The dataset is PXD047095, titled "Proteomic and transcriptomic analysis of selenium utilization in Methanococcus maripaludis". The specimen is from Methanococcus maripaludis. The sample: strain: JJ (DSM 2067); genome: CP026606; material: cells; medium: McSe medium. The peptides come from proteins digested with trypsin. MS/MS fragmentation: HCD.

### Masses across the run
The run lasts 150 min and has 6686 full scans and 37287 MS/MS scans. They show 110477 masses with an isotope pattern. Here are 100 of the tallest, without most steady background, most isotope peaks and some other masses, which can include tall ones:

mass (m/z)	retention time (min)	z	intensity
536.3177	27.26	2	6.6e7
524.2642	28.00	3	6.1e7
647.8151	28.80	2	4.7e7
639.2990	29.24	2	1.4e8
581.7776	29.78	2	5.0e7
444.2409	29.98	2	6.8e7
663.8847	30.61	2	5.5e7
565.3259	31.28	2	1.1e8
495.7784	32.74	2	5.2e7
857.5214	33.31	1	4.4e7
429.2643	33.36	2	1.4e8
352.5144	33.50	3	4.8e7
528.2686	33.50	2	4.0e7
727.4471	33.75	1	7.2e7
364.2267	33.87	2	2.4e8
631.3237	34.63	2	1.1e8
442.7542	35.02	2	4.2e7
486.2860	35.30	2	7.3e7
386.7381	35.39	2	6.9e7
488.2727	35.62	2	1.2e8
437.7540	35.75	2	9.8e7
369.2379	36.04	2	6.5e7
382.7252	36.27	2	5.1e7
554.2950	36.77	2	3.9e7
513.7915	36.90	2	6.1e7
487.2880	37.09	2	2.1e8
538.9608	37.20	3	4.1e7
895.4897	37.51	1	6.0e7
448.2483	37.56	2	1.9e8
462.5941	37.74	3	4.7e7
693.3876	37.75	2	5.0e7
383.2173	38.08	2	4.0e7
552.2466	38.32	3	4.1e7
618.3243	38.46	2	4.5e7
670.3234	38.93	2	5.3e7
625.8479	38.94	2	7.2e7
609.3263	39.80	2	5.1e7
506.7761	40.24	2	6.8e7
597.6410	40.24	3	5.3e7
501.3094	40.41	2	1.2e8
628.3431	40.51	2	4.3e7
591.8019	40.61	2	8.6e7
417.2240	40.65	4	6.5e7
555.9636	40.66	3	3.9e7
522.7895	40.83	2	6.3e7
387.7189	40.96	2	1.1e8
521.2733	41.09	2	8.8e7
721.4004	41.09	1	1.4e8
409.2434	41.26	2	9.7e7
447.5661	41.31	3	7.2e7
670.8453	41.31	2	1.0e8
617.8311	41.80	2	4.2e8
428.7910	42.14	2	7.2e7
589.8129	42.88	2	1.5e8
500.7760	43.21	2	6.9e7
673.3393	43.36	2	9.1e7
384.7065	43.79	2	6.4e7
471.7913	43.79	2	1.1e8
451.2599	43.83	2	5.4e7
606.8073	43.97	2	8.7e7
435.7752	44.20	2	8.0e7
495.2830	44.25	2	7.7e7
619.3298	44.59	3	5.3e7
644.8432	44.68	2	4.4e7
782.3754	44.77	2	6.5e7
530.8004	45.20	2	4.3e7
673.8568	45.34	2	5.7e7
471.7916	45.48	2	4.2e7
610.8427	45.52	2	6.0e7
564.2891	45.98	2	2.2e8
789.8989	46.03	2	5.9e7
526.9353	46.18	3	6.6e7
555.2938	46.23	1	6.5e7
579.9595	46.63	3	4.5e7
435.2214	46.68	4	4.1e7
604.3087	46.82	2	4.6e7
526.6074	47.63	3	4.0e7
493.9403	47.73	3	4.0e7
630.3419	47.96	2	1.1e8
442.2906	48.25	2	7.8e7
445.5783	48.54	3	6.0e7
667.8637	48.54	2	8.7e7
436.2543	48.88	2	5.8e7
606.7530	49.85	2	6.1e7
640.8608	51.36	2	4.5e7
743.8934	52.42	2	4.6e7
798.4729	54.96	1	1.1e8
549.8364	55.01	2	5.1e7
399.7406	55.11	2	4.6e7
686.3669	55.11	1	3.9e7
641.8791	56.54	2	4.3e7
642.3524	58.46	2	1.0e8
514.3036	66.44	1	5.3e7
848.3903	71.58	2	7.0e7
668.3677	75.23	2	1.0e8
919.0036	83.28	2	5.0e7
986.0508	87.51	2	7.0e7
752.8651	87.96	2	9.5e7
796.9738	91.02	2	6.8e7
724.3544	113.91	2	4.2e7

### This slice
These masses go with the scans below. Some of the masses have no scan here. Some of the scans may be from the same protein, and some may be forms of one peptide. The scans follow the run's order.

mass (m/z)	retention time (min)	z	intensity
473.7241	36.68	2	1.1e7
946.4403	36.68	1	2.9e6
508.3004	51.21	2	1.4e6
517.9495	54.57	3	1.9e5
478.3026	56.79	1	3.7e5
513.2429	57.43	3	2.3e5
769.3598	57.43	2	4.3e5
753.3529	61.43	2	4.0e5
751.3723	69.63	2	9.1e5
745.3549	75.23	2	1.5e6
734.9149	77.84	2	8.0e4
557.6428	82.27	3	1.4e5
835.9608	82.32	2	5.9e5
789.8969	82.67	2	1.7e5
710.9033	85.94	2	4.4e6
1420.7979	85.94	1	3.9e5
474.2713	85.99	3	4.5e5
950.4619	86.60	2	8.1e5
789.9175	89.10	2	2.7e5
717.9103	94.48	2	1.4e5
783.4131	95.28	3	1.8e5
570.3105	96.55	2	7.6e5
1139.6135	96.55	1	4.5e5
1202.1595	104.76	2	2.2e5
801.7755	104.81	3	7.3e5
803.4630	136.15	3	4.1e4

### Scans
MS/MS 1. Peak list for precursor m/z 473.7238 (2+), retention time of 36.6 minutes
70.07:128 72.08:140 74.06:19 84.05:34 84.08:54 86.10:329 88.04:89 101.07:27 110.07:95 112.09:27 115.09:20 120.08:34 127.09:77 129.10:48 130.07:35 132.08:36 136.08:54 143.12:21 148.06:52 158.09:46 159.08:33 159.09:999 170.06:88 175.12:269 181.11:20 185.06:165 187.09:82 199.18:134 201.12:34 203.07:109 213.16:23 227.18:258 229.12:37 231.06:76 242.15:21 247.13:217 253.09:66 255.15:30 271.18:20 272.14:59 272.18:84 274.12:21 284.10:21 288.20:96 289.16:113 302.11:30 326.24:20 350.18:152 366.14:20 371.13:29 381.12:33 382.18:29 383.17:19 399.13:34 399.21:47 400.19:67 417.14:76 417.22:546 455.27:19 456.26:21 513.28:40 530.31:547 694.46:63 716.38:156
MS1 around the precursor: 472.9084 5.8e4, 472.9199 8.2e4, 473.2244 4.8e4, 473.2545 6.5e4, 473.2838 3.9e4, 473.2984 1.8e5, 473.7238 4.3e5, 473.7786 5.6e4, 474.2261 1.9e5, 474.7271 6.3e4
Proposed peptides: {"DDWIQNR": "confident"}
What each peak is: 84.05: immonium Q-NH3, 86.10: immonium L/I, 88.04: a1, 101.07: immonium Q, 112.09: immonium R-NH3, 158.09: y1-NH3, 159.09: immonium W, 175.12: y1, 203.07: a2, 231.06: b2, 242.15: int IQ, 272.14: y2-NH3, 274.12: int DW-CO, 289.16: y2, 302.11: int DW, 350.18: y5-NH3^2+, 399.13: b3-H2O, 399.21: y3-H2O, 400.19: y3-NH3, 417.14: b3, 417.22: y3, 513.28: y4-NH3, 530.31: y4, 716.38: y5

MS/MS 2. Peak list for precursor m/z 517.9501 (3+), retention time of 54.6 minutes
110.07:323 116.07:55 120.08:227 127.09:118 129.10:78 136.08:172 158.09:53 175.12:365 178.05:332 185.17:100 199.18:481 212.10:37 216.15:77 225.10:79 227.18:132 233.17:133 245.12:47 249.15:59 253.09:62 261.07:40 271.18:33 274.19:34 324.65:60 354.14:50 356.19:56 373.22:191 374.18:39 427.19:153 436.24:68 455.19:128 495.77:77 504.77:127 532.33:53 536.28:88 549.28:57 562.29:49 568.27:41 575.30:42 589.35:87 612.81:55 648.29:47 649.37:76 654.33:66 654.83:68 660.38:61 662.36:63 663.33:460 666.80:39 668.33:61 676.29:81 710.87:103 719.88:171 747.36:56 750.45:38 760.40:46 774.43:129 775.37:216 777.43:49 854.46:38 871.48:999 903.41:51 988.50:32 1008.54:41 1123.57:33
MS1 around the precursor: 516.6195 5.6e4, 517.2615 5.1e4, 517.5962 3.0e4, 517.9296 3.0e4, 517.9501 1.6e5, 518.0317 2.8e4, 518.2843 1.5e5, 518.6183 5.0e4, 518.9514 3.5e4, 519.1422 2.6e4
Proposed peptides: {"ILTTDHPNAGPFIR": "confident"}
What each peak is: 110.07: immonium H, 120.08: immonium F, 158.09: y1-NH3, 175.12: y1, 199.18: a2, 212.10: int PN, 225.10: int DH-CO, 227.18: b2, 253.09: int DH, 271.18: y2-NH3, 354.14: int TDH, 436.24: y8^2+, 455.19: int TTDH, 504.77: y9^2+, 532.33: y4, 562.29: y10^2+, 589.35: y5, 612.81: y11^2+, 654.33: y12-H2O^2+, 654.83: y12-H2O^2+ 13C, 660.38: y6, 663.33: y12^2+, 710.87: y13-H2O^2+, 719.88: y13^2+, 760.40: b7-H2O, 774.43: y7, 854.46: y8-NH3, 871.48: y8, 1008.54: y9, 1123.57: y10

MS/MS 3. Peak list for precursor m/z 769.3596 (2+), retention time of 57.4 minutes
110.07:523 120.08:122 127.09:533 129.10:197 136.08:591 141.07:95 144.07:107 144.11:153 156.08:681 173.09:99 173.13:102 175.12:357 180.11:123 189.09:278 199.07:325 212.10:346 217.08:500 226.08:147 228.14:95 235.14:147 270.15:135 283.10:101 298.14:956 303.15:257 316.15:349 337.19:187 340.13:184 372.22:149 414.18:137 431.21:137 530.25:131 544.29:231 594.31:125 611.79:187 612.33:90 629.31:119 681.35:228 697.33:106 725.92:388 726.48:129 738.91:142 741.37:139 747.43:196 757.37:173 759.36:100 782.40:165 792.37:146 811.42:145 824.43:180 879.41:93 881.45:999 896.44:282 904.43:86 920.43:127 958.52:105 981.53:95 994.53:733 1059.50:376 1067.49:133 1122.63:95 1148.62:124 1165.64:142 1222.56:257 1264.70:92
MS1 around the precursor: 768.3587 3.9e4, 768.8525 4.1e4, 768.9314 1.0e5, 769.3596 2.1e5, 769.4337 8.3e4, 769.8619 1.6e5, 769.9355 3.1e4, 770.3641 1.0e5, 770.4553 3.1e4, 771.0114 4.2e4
Proposed peptides: {"DTVYYNTHLQFH": "possible", "DTVYYNTHIQFH": "possible"}
The sequence fits with Ile and with Leu.
What each peak is for the first candidate: 110.07: immonium H, 120.08: immonium F, 136.08: immonium Y, 156.08: y1, 189.09: a2, 199.07: b2-H2O, 217.08: b2, 298.14: b3-H2O, 303.15: y2, 316.15: b3, 414.18: y3-NH3, 431.21: y3, 530.25: y8^2+, 544.29: y4, 611.79: y9^2+, 681.35: y5, 782.40: y6, 879.41: y7-NH3, 896.44: y7, 1059.50: y8, 1222.56: y9

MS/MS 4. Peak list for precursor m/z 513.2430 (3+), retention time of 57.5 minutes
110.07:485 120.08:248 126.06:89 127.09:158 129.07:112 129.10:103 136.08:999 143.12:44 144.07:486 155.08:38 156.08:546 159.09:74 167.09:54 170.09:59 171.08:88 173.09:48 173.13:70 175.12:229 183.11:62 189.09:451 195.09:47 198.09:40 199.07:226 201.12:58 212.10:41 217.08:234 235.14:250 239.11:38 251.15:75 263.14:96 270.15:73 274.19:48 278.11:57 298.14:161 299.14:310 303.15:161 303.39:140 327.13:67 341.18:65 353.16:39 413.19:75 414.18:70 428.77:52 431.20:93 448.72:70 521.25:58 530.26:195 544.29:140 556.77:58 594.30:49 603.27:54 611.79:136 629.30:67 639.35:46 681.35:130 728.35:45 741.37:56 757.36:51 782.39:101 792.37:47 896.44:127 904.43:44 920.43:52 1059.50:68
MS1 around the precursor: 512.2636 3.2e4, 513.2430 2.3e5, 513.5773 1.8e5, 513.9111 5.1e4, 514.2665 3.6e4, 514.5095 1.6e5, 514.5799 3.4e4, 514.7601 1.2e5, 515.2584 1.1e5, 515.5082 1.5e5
Proposed peptides: {"DTVYYNTHLQFH": "possible", "DTVYYNTHIQFH": "possible"}
The sequence fits with Ile and with Leu.
What each peak is for the first candidate: 110.07: immonium H, 120.08: immonium F, 136.08: immonium Y, 156.08: y1, 173.13: int TV-CO, 183.11: int TV-H2O, 189.09: a2, 199.07: b2-H2O, 201.12: int TV, 217.08: b2, 235.14: int VY-CO, 239.11: int TH, 251.15: int HL, 263.14: int VY, 278.11: int YN, 298.14: b3-H2O, 299.14: int YY-CO, 303.15: y2, 327.13: int YY, 341.18: y5^2+, 353.16: int NTH, 413.19: y3-H2O, 414.18: y3-NH3, 431.20: y3, 448.72: y7^2+, 521.25: y8-H2O^2+, 530.26: y8^2+, 544.29: y4, 603.27: y9-NH3^2+, 611.79: y9^2+, 681.35: y5, 782.39: y6, 896.44: y7, 1059.50: y8

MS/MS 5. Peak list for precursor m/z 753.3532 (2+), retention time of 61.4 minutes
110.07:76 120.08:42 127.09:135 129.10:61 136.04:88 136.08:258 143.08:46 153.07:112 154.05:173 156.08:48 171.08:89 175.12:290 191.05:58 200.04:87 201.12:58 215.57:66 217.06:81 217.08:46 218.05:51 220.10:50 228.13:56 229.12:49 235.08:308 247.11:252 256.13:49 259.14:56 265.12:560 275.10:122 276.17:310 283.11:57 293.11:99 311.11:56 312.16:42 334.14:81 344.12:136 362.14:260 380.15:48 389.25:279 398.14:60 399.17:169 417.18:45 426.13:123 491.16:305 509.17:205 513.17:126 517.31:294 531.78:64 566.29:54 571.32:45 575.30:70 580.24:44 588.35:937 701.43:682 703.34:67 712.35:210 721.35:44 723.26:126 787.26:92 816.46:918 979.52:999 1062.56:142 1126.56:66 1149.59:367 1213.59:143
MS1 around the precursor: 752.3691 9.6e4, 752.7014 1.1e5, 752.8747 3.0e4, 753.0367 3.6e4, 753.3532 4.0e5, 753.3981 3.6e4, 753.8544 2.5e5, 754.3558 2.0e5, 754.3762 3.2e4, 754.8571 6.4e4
Proposed peptides: {"EYSM(ox)YDIAQITR": "confident"}
What each peak is: 136.08: immonium Y, 175.12: y1, 201.12: int DI-CO, 217.06: int SM(ox)-H2O, 229.12: int DI, 235.08: int SM(ox), 259.14: y2-NH3, 265.12: a2, 275.10: b2-H2O, 276.17: y2, 283.11: int M(ox)Y-CO, 293.11: b2, 311.11: int M(ox)Y, 362.14: b3-H2O, 380.15: b3, 389.25: y3, 398.14: int YSM(ox), 426.13: int M(ox)YD, 509.17: b4-H2O, 513.17: int SM(ox)YD, 517.31: y4, 571.32: y5-NH3, 588.35: y5, 701.43: y6, 721.35: prec-CH4SO^2+, 787.26: b6-H2O, 816.46: y7, 979.52: y8, 1062.56: y9-CH4SO, 1126.56: y9, 1149.59: y10-CH4SO, 1213.59: y10

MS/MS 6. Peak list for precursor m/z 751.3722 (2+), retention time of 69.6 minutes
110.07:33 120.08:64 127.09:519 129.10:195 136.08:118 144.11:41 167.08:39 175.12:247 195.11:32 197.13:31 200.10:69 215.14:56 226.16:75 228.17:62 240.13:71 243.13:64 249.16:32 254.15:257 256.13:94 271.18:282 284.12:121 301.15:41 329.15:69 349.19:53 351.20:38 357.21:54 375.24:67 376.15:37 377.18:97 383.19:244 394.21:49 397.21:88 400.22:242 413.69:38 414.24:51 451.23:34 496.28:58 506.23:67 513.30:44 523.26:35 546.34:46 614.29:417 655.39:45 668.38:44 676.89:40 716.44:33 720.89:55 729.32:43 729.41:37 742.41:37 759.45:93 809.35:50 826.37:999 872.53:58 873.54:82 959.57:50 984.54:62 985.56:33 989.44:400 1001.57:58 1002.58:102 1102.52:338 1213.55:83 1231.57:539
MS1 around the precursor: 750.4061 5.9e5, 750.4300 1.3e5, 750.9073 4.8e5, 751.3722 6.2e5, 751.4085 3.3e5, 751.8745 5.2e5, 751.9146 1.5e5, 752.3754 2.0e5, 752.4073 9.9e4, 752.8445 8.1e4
Proposed peptides: {"VK(carb)ELYPDYFER": "probable"}
What each peak is: 120.08: immonium F, 136.08: immonium Y, 175.12: y1, 215.14: int EL-CO, 243.13: int EL, 254.15: b2-NH3, 271.18: b2, 301.15: int K(carb)E, 376.15: int YPD, 383.19: b3-NH3, 400.22: b3, 413.69: y6^2+, 414.24: int K(carb)EL, 451.23: y3, 496.28: b4-NH3, 513.30: b4, 614.29: y4, 729.32: y5, 809.35: y6-NH3, 826.37: y6, 989.44: y7, 1102.52: y8, 1213.55: y9-H2O, 1231.57: y9

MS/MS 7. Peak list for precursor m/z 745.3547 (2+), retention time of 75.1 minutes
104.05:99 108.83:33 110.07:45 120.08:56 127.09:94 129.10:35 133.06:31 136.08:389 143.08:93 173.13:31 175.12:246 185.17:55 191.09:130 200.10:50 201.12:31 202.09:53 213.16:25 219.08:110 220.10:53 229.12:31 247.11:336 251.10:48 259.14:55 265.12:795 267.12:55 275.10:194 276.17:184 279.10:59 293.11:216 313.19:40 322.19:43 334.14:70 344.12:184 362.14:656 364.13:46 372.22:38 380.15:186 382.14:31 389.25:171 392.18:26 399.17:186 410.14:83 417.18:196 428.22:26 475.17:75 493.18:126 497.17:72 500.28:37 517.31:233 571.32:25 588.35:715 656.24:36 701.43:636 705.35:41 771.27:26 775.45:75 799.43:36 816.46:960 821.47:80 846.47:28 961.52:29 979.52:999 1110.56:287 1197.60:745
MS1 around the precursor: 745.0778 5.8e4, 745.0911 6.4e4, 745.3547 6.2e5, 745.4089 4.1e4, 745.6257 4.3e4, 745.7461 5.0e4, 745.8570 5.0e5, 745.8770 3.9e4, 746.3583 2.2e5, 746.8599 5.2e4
Relative to scan 5, the neutral mass is about 16.00 Da lighter. Recurring here: scan 5's y1, y2, y3, y4, y5, y6, y7 and y8. Shifted by that mass: scan 5's y9 to 1110.56, y10 to 1197.60.
Proposed peptides: {"EYSMYDIAQITR": "confident"}
What each peak is: 104.05: immonium M, 136.08: immonium Y, 175.12: y1, 191.09: int SM-CO, 200.10: int AQ, 201.12: int DI-CO, 219.08: int SM, 229.12: int DI, 251.10: int YS, 259.14: y2-NH3, 265.12: a2, 275.10: b2-H2O, 276.17: y2, 279.10: int YD, 293.11: b2, 313.19: int IAQ, 362.14: b3-H2O, 364.13: int YSM-H2O, 372.22: y3-NH3, 380.15: b3, 382.14: int YSM, 389.25: y3, 392.18: int YDI, 410.14: int MYD, 428.22: int DIAQ, 493.18: b4-H2O, 497.17: int SMYD, 500.28: y4-NH3, 517.31: y4, 571.32: y5-NH3, 588.35: y5, 656.24: b5-H2O, 701.43: y6, 771.27: b6-H2O, 799.43: y7-NH3, 816.46: y7, 961.52: y8-H2O, 979.52: y8, 1110.56: y9, 1197.60: y10

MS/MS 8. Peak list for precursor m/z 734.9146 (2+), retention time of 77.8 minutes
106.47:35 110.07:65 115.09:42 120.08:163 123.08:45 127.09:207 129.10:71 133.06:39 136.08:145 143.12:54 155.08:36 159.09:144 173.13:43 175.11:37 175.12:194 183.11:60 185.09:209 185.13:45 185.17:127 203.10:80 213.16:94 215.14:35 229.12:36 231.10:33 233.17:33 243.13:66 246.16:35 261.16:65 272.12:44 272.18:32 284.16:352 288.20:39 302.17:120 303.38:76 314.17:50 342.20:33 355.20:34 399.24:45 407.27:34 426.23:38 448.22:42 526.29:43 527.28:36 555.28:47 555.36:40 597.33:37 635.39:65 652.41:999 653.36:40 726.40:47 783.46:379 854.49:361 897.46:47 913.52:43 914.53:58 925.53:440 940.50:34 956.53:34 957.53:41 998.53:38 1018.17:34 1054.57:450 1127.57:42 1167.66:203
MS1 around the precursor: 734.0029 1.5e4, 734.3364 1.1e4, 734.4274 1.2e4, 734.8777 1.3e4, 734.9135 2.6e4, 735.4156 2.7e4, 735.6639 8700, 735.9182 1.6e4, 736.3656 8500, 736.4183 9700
Proposed peptides: {"TTVIEAAMPPLVAR": "confident"}
What each peak is: 175.11: a2, 175.12: y1, 185.09: b2-H2O, 185.17: int VI-CO, 203.10: b2, 213.16: int VI, 215.14: int IE-CO, 243.13: int IE, 246.16: y2, 272.12: int EAA, 284.16: b3-H2O, 302.17: b3, 314.17: int IEA, 342.20: int VIE, 407.27: int PPLV, 526.29: b5-H2O, 555.36: y5, 597.33: b6-H2O, 635.39: y6-NH3, 652.41: y6, 726.40: prec-NH3^2+, 783.46: y7, 854.49: y8, 925.53: y9, 1054.57: y10, 1167.66: y11

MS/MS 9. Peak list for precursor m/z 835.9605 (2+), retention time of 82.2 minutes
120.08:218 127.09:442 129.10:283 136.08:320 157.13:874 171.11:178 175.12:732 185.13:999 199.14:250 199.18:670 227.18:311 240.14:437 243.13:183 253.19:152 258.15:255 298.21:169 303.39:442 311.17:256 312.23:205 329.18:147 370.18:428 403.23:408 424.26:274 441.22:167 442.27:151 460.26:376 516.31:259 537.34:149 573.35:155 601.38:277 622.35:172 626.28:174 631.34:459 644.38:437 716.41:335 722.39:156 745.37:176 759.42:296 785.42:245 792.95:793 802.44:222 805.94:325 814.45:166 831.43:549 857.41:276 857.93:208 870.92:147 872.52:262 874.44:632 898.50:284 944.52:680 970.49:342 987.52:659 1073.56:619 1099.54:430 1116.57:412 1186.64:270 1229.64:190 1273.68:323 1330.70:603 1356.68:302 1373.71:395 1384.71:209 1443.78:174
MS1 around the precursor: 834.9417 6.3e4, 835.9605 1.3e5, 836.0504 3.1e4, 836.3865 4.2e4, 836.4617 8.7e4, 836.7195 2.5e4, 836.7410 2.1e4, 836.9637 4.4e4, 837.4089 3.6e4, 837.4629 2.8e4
Proposed peptides: {"AIIGSLELDDALNK(carb)R": "probable"}
What each peak is: 157.13: a2, 175.12: y1, 185.13: b2, 240.14: int IGS-H2O, 258.15: int IGS, 298.21: b3, 424.26: b5-H2O, 442.27: b5, 460.26: y3, 537.34: b6-H2O, 573.35: y4, 644.38: y5, 759.42: y6, 857.41: y7-NH3, 874.44: y7, 970.49: y8-NH3, 987.52: y8, 1099.54: y9-NH3, 1116.57: y9, 1229.64: y10, 1356.68: y12-NH3, 1373.71: y12

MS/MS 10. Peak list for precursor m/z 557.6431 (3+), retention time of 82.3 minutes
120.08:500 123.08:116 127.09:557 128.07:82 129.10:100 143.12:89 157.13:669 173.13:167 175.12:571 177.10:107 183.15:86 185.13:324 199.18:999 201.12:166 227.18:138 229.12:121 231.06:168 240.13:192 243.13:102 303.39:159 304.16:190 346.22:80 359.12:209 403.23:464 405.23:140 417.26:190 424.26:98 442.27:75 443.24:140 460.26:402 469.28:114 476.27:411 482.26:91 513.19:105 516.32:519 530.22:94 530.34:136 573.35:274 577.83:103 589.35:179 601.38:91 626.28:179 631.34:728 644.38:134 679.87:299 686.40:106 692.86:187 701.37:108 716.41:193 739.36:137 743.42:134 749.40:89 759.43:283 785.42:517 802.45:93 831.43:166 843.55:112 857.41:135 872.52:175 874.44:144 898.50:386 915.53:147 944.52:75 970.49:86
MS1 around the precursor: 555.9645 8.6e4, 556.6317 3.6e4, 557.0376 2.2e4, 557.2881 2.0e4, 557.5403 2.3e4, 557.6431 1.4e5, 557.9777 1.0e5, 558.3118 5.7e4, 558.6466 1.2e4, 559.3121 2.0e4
Same neutral mass as scan 9, in a different charge state and at about the same time. The peaks in common include scan 9's b2, b5, y1, y3, y4, y5 and y7.
Proposed peptides: {"AIIGSLELDDALNK(carb)R": "probable"}
What each peak is: 157.13: a2, 175.12: y1, 185.13: b2, 346.22: y2, 424.26: b5-H2O, 442.27: b5, 443.24: y3-NH3, 460.26: y3, 573.35: y4, 644.38: y5, 857.41: y7-NH3, 874.44: y7, 970.49: y8-NH3

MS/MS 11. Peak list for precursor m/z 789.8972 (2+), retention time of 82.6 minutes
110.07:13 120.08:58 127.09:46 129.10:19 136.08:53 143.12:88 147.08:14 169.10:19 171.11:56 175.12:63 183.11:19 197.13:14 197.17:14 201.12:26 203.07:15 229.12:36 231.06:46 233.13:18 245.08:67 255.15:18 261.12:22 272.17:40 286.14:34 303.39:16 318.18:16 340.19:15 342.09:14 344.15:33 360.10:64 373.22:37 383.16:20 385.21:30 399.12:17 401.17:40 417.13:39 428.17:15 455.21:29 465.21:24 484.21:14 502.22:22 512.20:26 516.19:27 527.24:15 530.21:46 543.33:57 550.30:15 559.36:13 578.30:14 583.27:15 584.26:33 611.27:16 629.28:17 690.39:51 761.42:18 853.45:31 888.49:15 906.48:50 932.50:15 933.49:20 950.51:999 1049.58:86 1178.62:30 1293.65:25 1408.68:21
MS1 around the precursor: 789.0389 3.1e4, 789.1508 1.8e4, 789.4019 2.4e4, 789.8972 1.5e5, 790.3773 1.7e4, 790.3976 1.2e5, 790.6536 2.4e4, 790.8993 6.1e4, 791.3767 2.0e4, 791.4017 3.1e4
Proposed peptides: {"GLDDEVPYFGITPR": "confident"}
What each peak is: 120.08: immonium F, 136.08: immonium Y, 143.12: a2, 171.11: b2, 175.12: y1, 197.13: int VP, 201.12: int LD-CO, 203.07: int DD-CO, 229.12: int LD, 231.06: int DD, 233.13: int PY-CO, 245.08: int DE, 255.15: y2-NH3, 261.12: int PY, 272.17: y2, 286.14: b3, 318.18: int FGI, 342.09: int DDE-H2O, 344.15: int LDD, 360.10: int DDE, 373.22: y3, 383.16: b4-H2O, 401.17: b4, 465.21: int PYFG, 502.22: a5, 512.20: b5-H2O, 530.21: b5, 543.33: y5, 578.30: int PYFGI, 611.27: b6-H2O, 629.28: b6, 690.39: y6, 853.45: y7, 932.50: y8-H2O, 933.49: y8-NH3, 950.51: y8, 1049.58: y9, 1178.62: y10, 1293.65: y11, 1408.68: y12

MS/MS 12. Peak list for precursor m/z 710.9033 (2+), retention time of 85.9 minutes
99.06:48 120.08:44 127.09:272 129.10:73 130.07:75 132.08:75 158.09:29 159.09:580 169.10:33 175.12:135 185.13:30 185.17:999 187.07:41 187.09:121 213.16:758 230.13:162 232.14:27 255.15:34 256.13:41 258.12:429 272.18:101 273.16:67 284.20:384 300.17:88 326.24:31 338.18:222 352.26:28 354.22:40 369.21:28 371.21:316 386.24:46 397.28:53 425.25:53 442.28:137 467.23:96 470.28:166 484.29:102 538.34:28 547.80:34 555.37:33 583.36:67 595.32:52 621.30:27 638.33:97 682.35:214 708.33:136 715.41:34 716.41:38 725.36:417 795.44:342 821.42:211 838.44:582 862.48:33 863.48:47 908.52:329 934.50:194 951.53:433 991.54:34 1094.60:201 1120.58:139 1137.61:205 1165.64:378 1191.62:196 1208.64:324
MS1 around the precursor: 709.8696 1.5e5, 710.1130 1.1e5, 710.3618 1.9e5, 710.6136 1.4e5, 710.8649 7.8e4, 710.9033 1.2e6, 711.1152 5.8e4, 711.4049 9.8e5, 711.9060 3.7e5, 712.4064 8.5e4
Proposed peptides: {"VIAWLLSK(carb)EYR": "probable"}
What each peak is: 158.09: y1-NH3, 159.09: immonium W, 175.12: y1, 185.13: int IA, 185.17: a2, 213.16: b2, 230.13: int AW-CO, 258.12: int AW, 272.18: int WL-CO, 284.20: b3, 300.17: int WL, 338.18: y2, 371.21: int IAW, 442.28: a4, 467.23: y3, 470.28: b4, 484.29: int IAWL, 555.37: a5, 583.36: b5, 621.30: y4-NH3, 638.33: y4, 708.33: y5-NH3, 725.36: y5, 821.42: y6-NH3, 838.44: y6, 934.50: y7-NH3, 951.53: y7, 1120.58: y8-NH3, 1137.61: y8, 1191.62: y9-NH3, 1208.64: y9

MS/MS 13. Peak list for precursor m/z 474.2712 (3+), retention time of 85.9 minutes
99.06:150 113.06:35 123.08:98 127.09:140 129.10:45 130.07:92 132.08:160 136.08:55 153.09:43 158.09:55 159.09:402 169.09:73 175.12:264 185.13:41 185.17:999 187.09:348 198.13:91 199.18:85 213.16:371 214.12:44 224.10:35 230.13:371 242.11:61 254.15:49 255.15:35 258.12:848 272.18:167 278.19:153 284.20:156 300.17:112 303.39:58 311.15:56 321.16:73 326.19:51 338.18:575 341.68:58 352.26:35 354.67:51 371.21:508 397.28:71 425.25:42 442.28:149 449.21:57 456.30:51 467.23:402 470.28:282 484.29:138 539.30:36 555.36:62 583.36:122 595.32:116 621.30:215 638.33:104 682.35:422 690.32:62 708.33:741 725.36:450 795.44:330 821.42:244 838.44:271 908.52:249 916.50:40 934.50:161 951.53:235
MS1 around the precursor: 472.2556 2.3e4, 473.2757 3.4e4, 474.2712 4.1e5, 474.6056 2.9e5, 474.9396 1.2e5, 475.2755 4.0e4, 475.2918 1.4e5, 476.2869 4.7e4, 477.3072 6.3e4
The same neutral mass as scan 12, at another charge and at about the same time. The peaks in common include that scan's b5, y1, y2, y3, y4, y5, y6 and y7.
Proposed peptides: {"VIAWLLSK(carb)EYR": "probable"}
What each peak is: 136.08: immonium Y, 158.09: y1-NH3, 159.09: immonium W, 175.12: y1, 185.13: int IA, 185.17: a2, 213.16: b2, 230.13: int AW-CO, 258.12: int AW, 272.18: int WL-CO, 284.20: b3, 300.17: int WL, 311.15: y4-NH3^2+, 321.16: y2-NH3, 338.18: y2, 354.67: y5-NH3^2+, 371.21: int IAW, 442.28: a4, 449.21: y3-H2O, 467.23: y3, 470.28: b4, 484.29: int IAWL, 555.36: a5, 583.36: b5, 621.30: y4-NH3, 638.33: y4, 708.33: y5-NH3, 725.36: y5, 821.42: y6-NH3, 838.44: y6, 934.50: y7-NH3, 951.53: y7

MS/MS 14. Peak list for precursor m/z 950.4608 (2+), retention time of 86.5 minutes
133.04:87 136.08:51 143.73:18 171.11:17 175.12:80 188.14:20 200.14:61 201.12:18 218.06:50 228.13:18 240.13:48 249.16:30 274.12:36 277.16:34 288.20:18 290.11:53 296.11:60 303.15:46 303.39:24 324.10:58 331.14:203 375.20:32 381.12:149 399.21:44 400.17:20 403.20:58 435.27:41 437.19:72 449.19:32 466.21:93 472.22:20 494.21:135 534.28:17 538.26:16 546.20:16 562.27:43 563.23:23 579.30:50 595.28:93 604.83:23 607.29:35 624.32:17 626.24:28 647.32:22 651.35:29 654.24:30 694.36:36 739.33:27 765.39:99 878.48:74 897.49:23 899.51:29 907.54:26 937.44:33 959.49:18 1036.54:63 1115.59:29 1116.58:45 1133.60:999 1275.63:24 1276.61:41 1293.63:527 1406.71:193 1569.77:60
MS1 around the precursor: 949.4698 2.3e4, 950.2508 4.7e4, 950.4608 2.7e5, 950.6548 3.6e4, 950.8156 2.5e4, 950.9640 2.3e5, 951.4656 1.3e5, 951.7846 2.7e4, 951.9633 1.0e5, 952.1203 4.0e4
Proposed peptides: {"IGC(cam)YLC(cam)PSALNSEFLR": "confident"}
What each peak is: 133.04: immonium C(cam), 136.08: immonium Y, 171.11: b2, 175.12: y1, 200.14: int LN-CO, 218.06: int GC(cam), 228.13: int LN, 249.16: int YL-CO, 274.12: int LC(cam), 277.16: int YL, 288.20: y2, 296.11: int C(cam)Y-CO, 303.15: a3, 324.10: int C(cam)Y, 331.14: b3, 381.12: int GC(cam)Y, 435.27: y3, 437.19: int C(cam)YL, 466.21: a4, 494.21: b4, 579.30: a5, 607.29: b5, 647.32: y11^2+, 651.35: y5, 765.39: y6, 878.48: y7, 1036.54: y9, 1115.59: y10-H2O, 1116.58: y10-NH3, 1133.60: y10, 1276.61: y11-NH3, 1293.63: y11, 1406.71: y12, 1569.77: y13

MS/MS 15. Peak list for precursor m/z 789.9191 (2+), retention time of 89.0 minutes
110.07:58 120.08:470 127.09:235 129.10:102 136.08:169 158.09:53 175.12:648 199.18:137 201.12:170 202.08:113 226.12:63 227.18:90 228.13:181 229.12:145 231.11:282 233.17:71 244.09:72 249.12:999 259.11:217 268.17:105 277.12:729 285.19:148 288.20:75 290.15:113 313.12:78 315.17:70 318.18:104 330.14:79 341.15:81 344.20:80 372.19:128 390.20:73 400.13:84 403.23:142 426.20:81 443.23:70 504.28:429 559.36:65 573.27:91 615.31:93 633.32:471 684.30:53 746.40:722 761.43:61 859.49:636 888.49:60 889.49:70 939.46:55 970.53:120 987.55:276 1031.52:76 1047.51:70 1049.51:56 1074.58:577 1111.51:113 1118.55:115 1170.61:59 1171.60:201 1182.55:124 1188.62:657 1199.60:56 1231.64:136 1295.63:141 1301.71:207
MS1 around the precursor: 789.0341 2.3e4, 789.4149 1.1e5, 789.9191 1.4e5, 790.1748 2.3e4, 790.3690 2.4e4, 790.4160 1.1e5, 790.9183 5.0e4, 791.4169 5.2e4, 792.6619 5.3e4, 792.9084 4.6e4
Proposed peptides: {"EFINSQLLETLDR selected as M+1": "confident"}
What each peak is: 120.08: immonium F, 158.09: y1-NH3, 175.12: y1, 199.18: int LL-CO, 201.12: int LD-CO, 202.08: int NS, 227.18: int LL, 228.13: int IN, 229.12: int LD, 249.12: a2, 259.11: b2-H2O, 277.12: b2, 290.15: y2, 315.17: int INS, 330.14: int NSQ, 372.19: b3-H2O, 390.20: b3, 403.23: y3, 443.23: int INSQ, 504.28: y4, 573.27: b5-H2O, 615.31: y5-H2O, 633.32: y5, 746.40: y6, 859.49: y7, 970.53: y8-NH3, 987.55: y8, 1074.58: y9, 1170.61: y10-H2O, 1171.60: y10-NH3, 1188.62: y10, 1301.71: y11

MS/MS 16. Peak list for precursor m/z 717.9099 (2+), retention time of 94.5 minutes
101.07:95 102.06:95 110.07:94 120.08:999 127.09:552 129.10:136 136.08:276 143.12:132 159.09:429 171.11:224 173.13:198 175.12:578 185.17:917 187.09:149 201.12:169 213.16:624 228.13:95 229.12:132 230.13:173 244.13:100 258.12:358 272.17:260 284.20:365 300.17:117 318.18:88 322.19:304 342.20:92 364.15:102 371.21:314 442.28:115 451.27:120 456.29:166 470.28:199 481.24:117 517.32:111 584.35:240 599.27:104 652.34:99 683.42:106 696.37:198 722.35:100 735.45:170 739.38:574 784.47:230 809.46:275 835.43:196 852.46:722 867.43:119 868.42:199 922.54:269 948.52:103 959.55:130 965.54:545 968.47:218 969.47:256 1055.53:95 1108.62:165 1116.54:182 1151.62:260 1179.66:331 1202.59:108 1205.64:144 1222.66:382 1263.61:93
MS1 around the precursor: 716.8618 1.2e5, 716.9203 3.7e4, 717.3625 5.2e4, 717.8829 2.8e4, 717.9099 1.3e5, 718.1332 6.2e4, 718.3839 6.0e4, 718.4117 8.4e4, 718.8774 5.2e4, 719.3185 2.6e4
Proposed peptides: {"VIAWLLSKE(cam)YR": "unlikely", "VIAWLLSK(cam)EYR": "unlikely"}
Too few site-determining ions to place the modification firmly.
What each peak is for the first candidate: 136.08: immonium Y, 159.09: immonium W, 173.13: int LS-CO, 175.12: y1, 185.17: a2, 201.12: int LS, 213.16: b2, 230.13: int AW-CO, 258.12: int AW, 272.17: int WL-CO, 284.20: b3, 300.17: int WL, 371.21: int IAW, 442.28: a4, 456.29: b8^2+, 470.28: b4, 652.34: y4, 722.35: y5-NH3, 739.38: y5, 835.43: y6-NH3, 852.46: y6, 948.52: y7-NH3, 965.54: y7, 1151.62: y8, 1205.64: y9-NH3, 1222.66: y9

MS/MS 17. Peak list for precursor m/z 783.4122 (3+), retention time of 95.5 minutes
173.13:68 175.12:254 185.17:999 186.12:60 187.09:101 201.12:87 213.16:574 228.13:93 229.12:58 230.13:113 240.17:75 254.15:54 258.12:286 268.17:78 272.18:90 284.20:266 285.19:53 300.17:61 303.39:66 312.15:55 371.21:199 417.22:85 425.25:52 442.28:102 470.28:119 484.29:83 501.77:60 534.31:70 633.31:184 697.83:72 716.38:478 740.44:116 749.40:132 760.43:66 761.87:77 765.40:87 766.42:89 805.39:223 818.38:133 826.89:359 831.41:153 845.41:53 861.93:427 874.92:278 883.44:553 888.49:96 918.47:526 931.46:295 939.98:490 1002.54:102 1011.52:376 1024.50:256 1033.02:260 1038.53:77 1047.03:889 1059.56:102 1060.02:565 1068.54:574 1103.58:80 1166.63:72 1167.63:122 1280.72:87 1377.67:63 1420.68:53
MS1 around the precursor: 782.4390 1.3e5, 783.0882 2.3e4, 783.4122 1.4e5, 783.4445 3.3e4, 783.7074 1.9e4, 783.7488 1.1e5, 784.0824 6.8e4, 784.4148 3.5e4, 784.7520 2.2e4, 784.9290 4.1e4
Against scan 12, the neutral mass is about 927.42 Da heavier. Shared peaks include that scan's b2, b3, b4 and y1.
Proposed peptides: {"VIAWLLSK(carb)EYRDDWIQNR": "possible"}
What each peak is: 173.13: int LS-CO, 175.12: y1, 185.17: a2, 201.12: int LS, 213.16: b2, 230.13: int AW-CO, 258.12: int AW, 272.18: int WL-CO, 284.20: b3, 300.17: int WL, 371.21: int IAW, 417.22: y3, 442.28: a4, 470.28: b4, 484.29: int IAWL, 633.31: y9^2+, 697.83: y10^2+, 716.38: y5, 818.38: y12-NH3^2+, 826.89: y12^2+, 831.41: y6, 874.92: y13-NH3^2+, 883.44: y13^2+, 931.46: y14-NH3^2+, 939.98: y14^2+, 1024.50: y15-NH3^2+, 1033.02: y15^2+, 1060.02: y16-NH3^2+, 1068.54: y16^2+

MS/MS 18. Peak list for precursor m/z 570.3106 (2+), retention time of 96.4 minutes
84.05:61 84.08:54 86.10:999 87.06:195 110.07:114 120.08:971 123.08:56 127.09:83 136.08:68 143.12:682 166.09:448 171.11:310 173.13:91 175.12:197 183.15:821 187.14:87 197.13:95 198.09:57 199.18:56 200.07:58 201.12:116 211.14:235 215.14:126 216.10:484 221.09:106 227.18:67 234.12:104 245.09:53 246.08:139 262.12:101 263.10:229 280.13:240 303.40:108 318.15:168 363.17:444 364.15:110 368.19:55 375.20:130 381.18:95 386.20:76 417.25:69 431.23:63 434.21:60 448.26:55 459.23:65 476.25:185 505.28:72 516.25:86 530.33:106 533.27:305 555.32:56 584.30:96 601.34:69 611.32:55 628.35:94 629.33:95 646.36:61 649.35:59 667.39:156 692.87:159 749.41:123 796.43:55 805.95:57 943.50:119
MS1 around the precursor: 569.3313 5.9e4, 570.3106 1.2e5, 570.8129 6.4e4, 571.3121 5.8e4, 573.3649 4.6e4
Proposed peptides: {"AVTNFIITNF": "confident"}
What each peak is: 86.10: immonium L/I, 87.06: immonium N, 120.08: immonium F, 143.12: a2, 166.09: y1, 171.11: b2, 173.13: int VT-CO, 187.14: int IT-CO, 197.13: int IT-H2O, 198.09: int TN-H2O, 199.18: int II-CO, 201.12: int VT, 215.14: int IT, 216.10: int TN, 227.18: int II, 262.12: y2-H2O, 263.10: y2-NH3, 280.13: y2, 363.17: y3-H2O, 364.15: y3-NH3, 368.19: b4-H2O, 375.20: int NFI, 381.18: y3, 386.20: b4, 476.25: y4-H2O, 505.28: a5, 516.25: b5-NH3, 533.27: b5, 628.35: b6-H2O, 629.33: b6-NH3, 646.36: b6

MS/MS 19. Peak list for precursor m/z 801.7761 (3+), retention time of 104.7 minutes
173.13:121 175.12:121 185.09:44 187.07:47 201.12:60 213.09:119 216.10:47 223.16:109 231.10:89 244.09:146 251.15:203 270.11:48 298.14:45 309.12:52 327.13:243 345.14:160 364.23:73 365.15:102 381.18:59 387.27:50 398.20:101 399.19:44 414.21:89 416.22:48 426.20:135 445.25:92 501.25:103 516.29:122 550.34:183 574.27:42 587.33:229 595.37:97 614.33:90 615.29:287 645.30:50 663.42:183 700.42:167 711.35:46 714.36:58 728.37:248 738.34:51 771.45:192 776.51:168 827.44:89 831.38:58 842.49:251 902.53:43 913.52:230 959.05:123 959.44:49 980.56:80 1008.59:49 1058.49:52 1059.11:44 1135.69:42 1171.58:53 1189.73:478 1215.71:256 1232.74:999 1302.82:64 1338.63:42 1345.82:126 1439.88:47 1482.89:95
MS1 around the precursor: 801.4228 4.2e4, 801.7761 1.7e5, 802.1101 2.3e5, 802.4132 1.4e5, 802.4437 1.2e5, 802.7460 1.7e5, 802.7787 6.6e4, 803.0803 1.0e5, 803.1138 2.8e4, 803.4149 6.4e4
Proposed peptides: {"GGETVNSYIHIPSTK(carb)LLYVLR": "probable"}
What each peak is: 175.12: y1, 216.10: a3, 244.09: b3, 327.13: b4-H2O, 345.14: b4, 364.23: int IHI, 365.15: int NSY, 387.27: y3, 414.21: int YIH, 426.20: b5-H2O, 501.25: int SYIH, 550.34: y4, 663.42: y5, 776.51: y6, 980.56: y16^2+, 1058.49: b10, 1135.69: y9, 1171.58: b11, 1215.71: y10-NH3, 1232.74: y10, 1338.63: b13-NH3, 1345.82: y11, 1482.89: y12

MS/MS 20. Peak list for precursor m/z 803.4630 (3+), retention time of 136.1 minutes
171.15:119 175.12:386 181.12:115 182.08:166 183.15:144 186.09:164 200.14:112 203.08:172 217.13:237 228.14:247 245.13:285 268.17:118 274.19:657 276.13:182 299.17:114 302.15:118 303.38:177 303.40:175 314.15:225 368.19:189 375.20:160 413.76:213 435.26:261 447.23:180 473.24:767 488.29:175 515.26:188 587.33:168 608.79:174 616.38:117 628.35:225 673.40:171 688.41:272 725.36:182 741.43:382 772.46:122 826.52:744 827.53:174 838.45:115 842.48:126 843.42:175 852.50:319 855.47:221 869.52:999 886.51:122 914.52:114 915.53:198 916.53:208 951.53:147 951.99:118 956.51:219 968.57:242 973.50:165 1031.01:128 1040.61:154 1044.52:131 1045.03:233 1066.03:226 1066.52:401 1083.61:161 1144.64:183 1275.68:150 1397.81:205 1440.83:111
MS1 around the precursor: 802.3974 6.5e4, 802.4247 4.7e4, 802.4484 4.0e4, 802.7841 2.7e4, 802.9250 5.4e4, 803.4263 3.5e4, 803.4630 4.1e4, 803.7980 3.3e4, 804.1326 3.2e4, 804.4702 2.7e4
Proposed peptides: {"LNPGVNFIIPFIDVPIK(carb)VDVR": "unlikely"}
What each peak is: 175.12: y1, 200.14: a2, 228.14: b2, 274.19: y2, 368.19: int NPGV, 375.20: int NFI, 435.26: y7^2+, 473.24: int PFID, 488.29: y4, 515.26: int PGVNF, 628.35: int PGVNFI, 725.36: b7-NH3, 838.45: b8-NH3, 852.50: y7-NH3, 855.47: b8, 869.52: y7, 951.53: b9-NH3, 968.57: b9, 1083.61: y9, 1440.83: y12

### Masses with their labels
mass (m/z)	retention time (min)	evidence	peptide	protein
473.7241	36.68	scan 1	DDWIQNR	fhcA
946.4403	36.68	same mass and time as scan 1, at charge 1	DDWIQNR	fhcA
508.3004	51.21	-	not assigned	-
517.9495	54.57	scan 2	ILTTDHPNAGPFIR	fhcA
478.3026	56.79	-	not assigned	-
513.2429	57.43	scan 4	DTVYYNTHLQFH (I or L uncertain)	fhcA
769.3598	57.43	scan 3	DTVYYNTHLQFH (I or L uncertain)	fhcA
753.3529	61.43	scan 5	EYSM(ox)YDIAQITR	fhcA
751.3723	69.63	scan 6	VK(carb)ELYPDYFER	3'-phosphoadenosine 5'-phosphosulfate sulfotransferase (PAPS reductase)/FAD synthetase (A0A8T4H6V7)
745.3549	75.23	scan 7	EYSMYDIAQITR	fhcA
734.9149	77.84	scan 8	TTVIEAAMPPLVAR	fhcA
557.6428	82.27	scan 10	AIIGSLELDDALNK(carb)R	Regulator of protease activity HflC (Stomatin/prohibitin superfamily) (A0A7J9P457)
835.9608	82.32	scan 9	AIIGSLELDDALNK(carb)R	Regulator of protease activity HflC (Stomatin/prohibitin superfamily) (A0A7J9P457)
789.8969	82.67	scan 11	GLDDEVPYFGITPR	fhcA
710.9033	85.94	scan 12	VIAWLLSK(carb)EYR	fhcA
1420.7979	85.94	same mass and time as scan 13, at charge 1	VIAWLLSK(carb)EYR	fhcA
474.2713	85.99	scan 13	VIAWLLSK(carb)EYR	fhcA
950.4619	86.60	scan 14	IGC(cam)YLC(cam)PSALNSEFLR	3'-phosphoadenosine 5'-phosphosulfate sulfotransferase (PAPS reductase)/FAD synthetase (A0A8T4H6V7)
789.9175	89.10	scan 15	EFINSQLLETLDR selected as M+1	Regulator of protease activity HflC (Stomatin/prohibitin superfamily) (A0A7J9P457)
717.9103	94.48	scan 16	VIAWLLSKE(cam)YR (only a guess)	fhcA, if the peptide is right
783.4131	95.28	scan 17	VIAWLLSK(carb)EYRDDWIQNR (uncertain)	fhcA, if the peptide is right
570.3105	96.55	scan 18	AVTNFIITNF	Chemotaxis signal transduction system protein F from archaea (A0A7J9RXE3)
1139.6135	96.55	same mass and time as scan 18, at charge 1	AVTNFIITNF	Chemotaxis signal transduction system protein F from archaea (A0A7J9RXE3)
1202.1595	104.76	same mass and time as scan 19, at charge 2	GGETVNSYIHIPSTK(carb)LLYVLR	Chemotaxis signal transduction system protein F from archaea (A0A7J9RXE3)
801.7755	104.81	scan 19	GGETVNSYIHIPSTK(carb)LLYVLR	Chemotaxis signal transduction system protein F from archaea (A0A7J9RXE3)
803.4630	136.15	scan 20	LNPGVNFIIPFIDVPIK(carb)VDVR (only a guess)	Regulator of protease activity HflC (Stomatin/prohibitin superfamily) (A0A7J9P457), if the peptide is right

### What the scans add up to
- Scans 1, 2, 3, 4, 5, 7, 8, 11, 12 and 13: 7 peptides of Formylmethanofuran dehydrogenase subunit A (fhcA, A0A2L1CC65). These scans cover residues 110-123, 196-209, 264-275, 380-393, 397-414 and 431-442 of its 567 residues. Scans 16 and 17 may belong here too.
- Scans 6 and 14: 2 peptides of 3'-phosphoadenosine 5'-phosphosulfate sulfotransferase (PAPS reductase)/FAD synthetase (HNP85_001395, A0A8T4H6V7). These scans cover residues 351-377 of its 428 residues.
- Scans 9, 10 and 15: 2 peptides of Regulator of protease activity HflC (Stomatin/prohibitin superfamily) (H0S71_01815, A0A7J9P457). These scans cover residues 118-145 of its 268 residues. Scan 20 may belong here too.
- Scans 18 and 19: 2 peptides of Chemotaxis signal transduction system protein F from archaea (HNP86_000796, A0A7J9RXE3). These scans cover residues 214-234 and 339-348 of its 348 residues.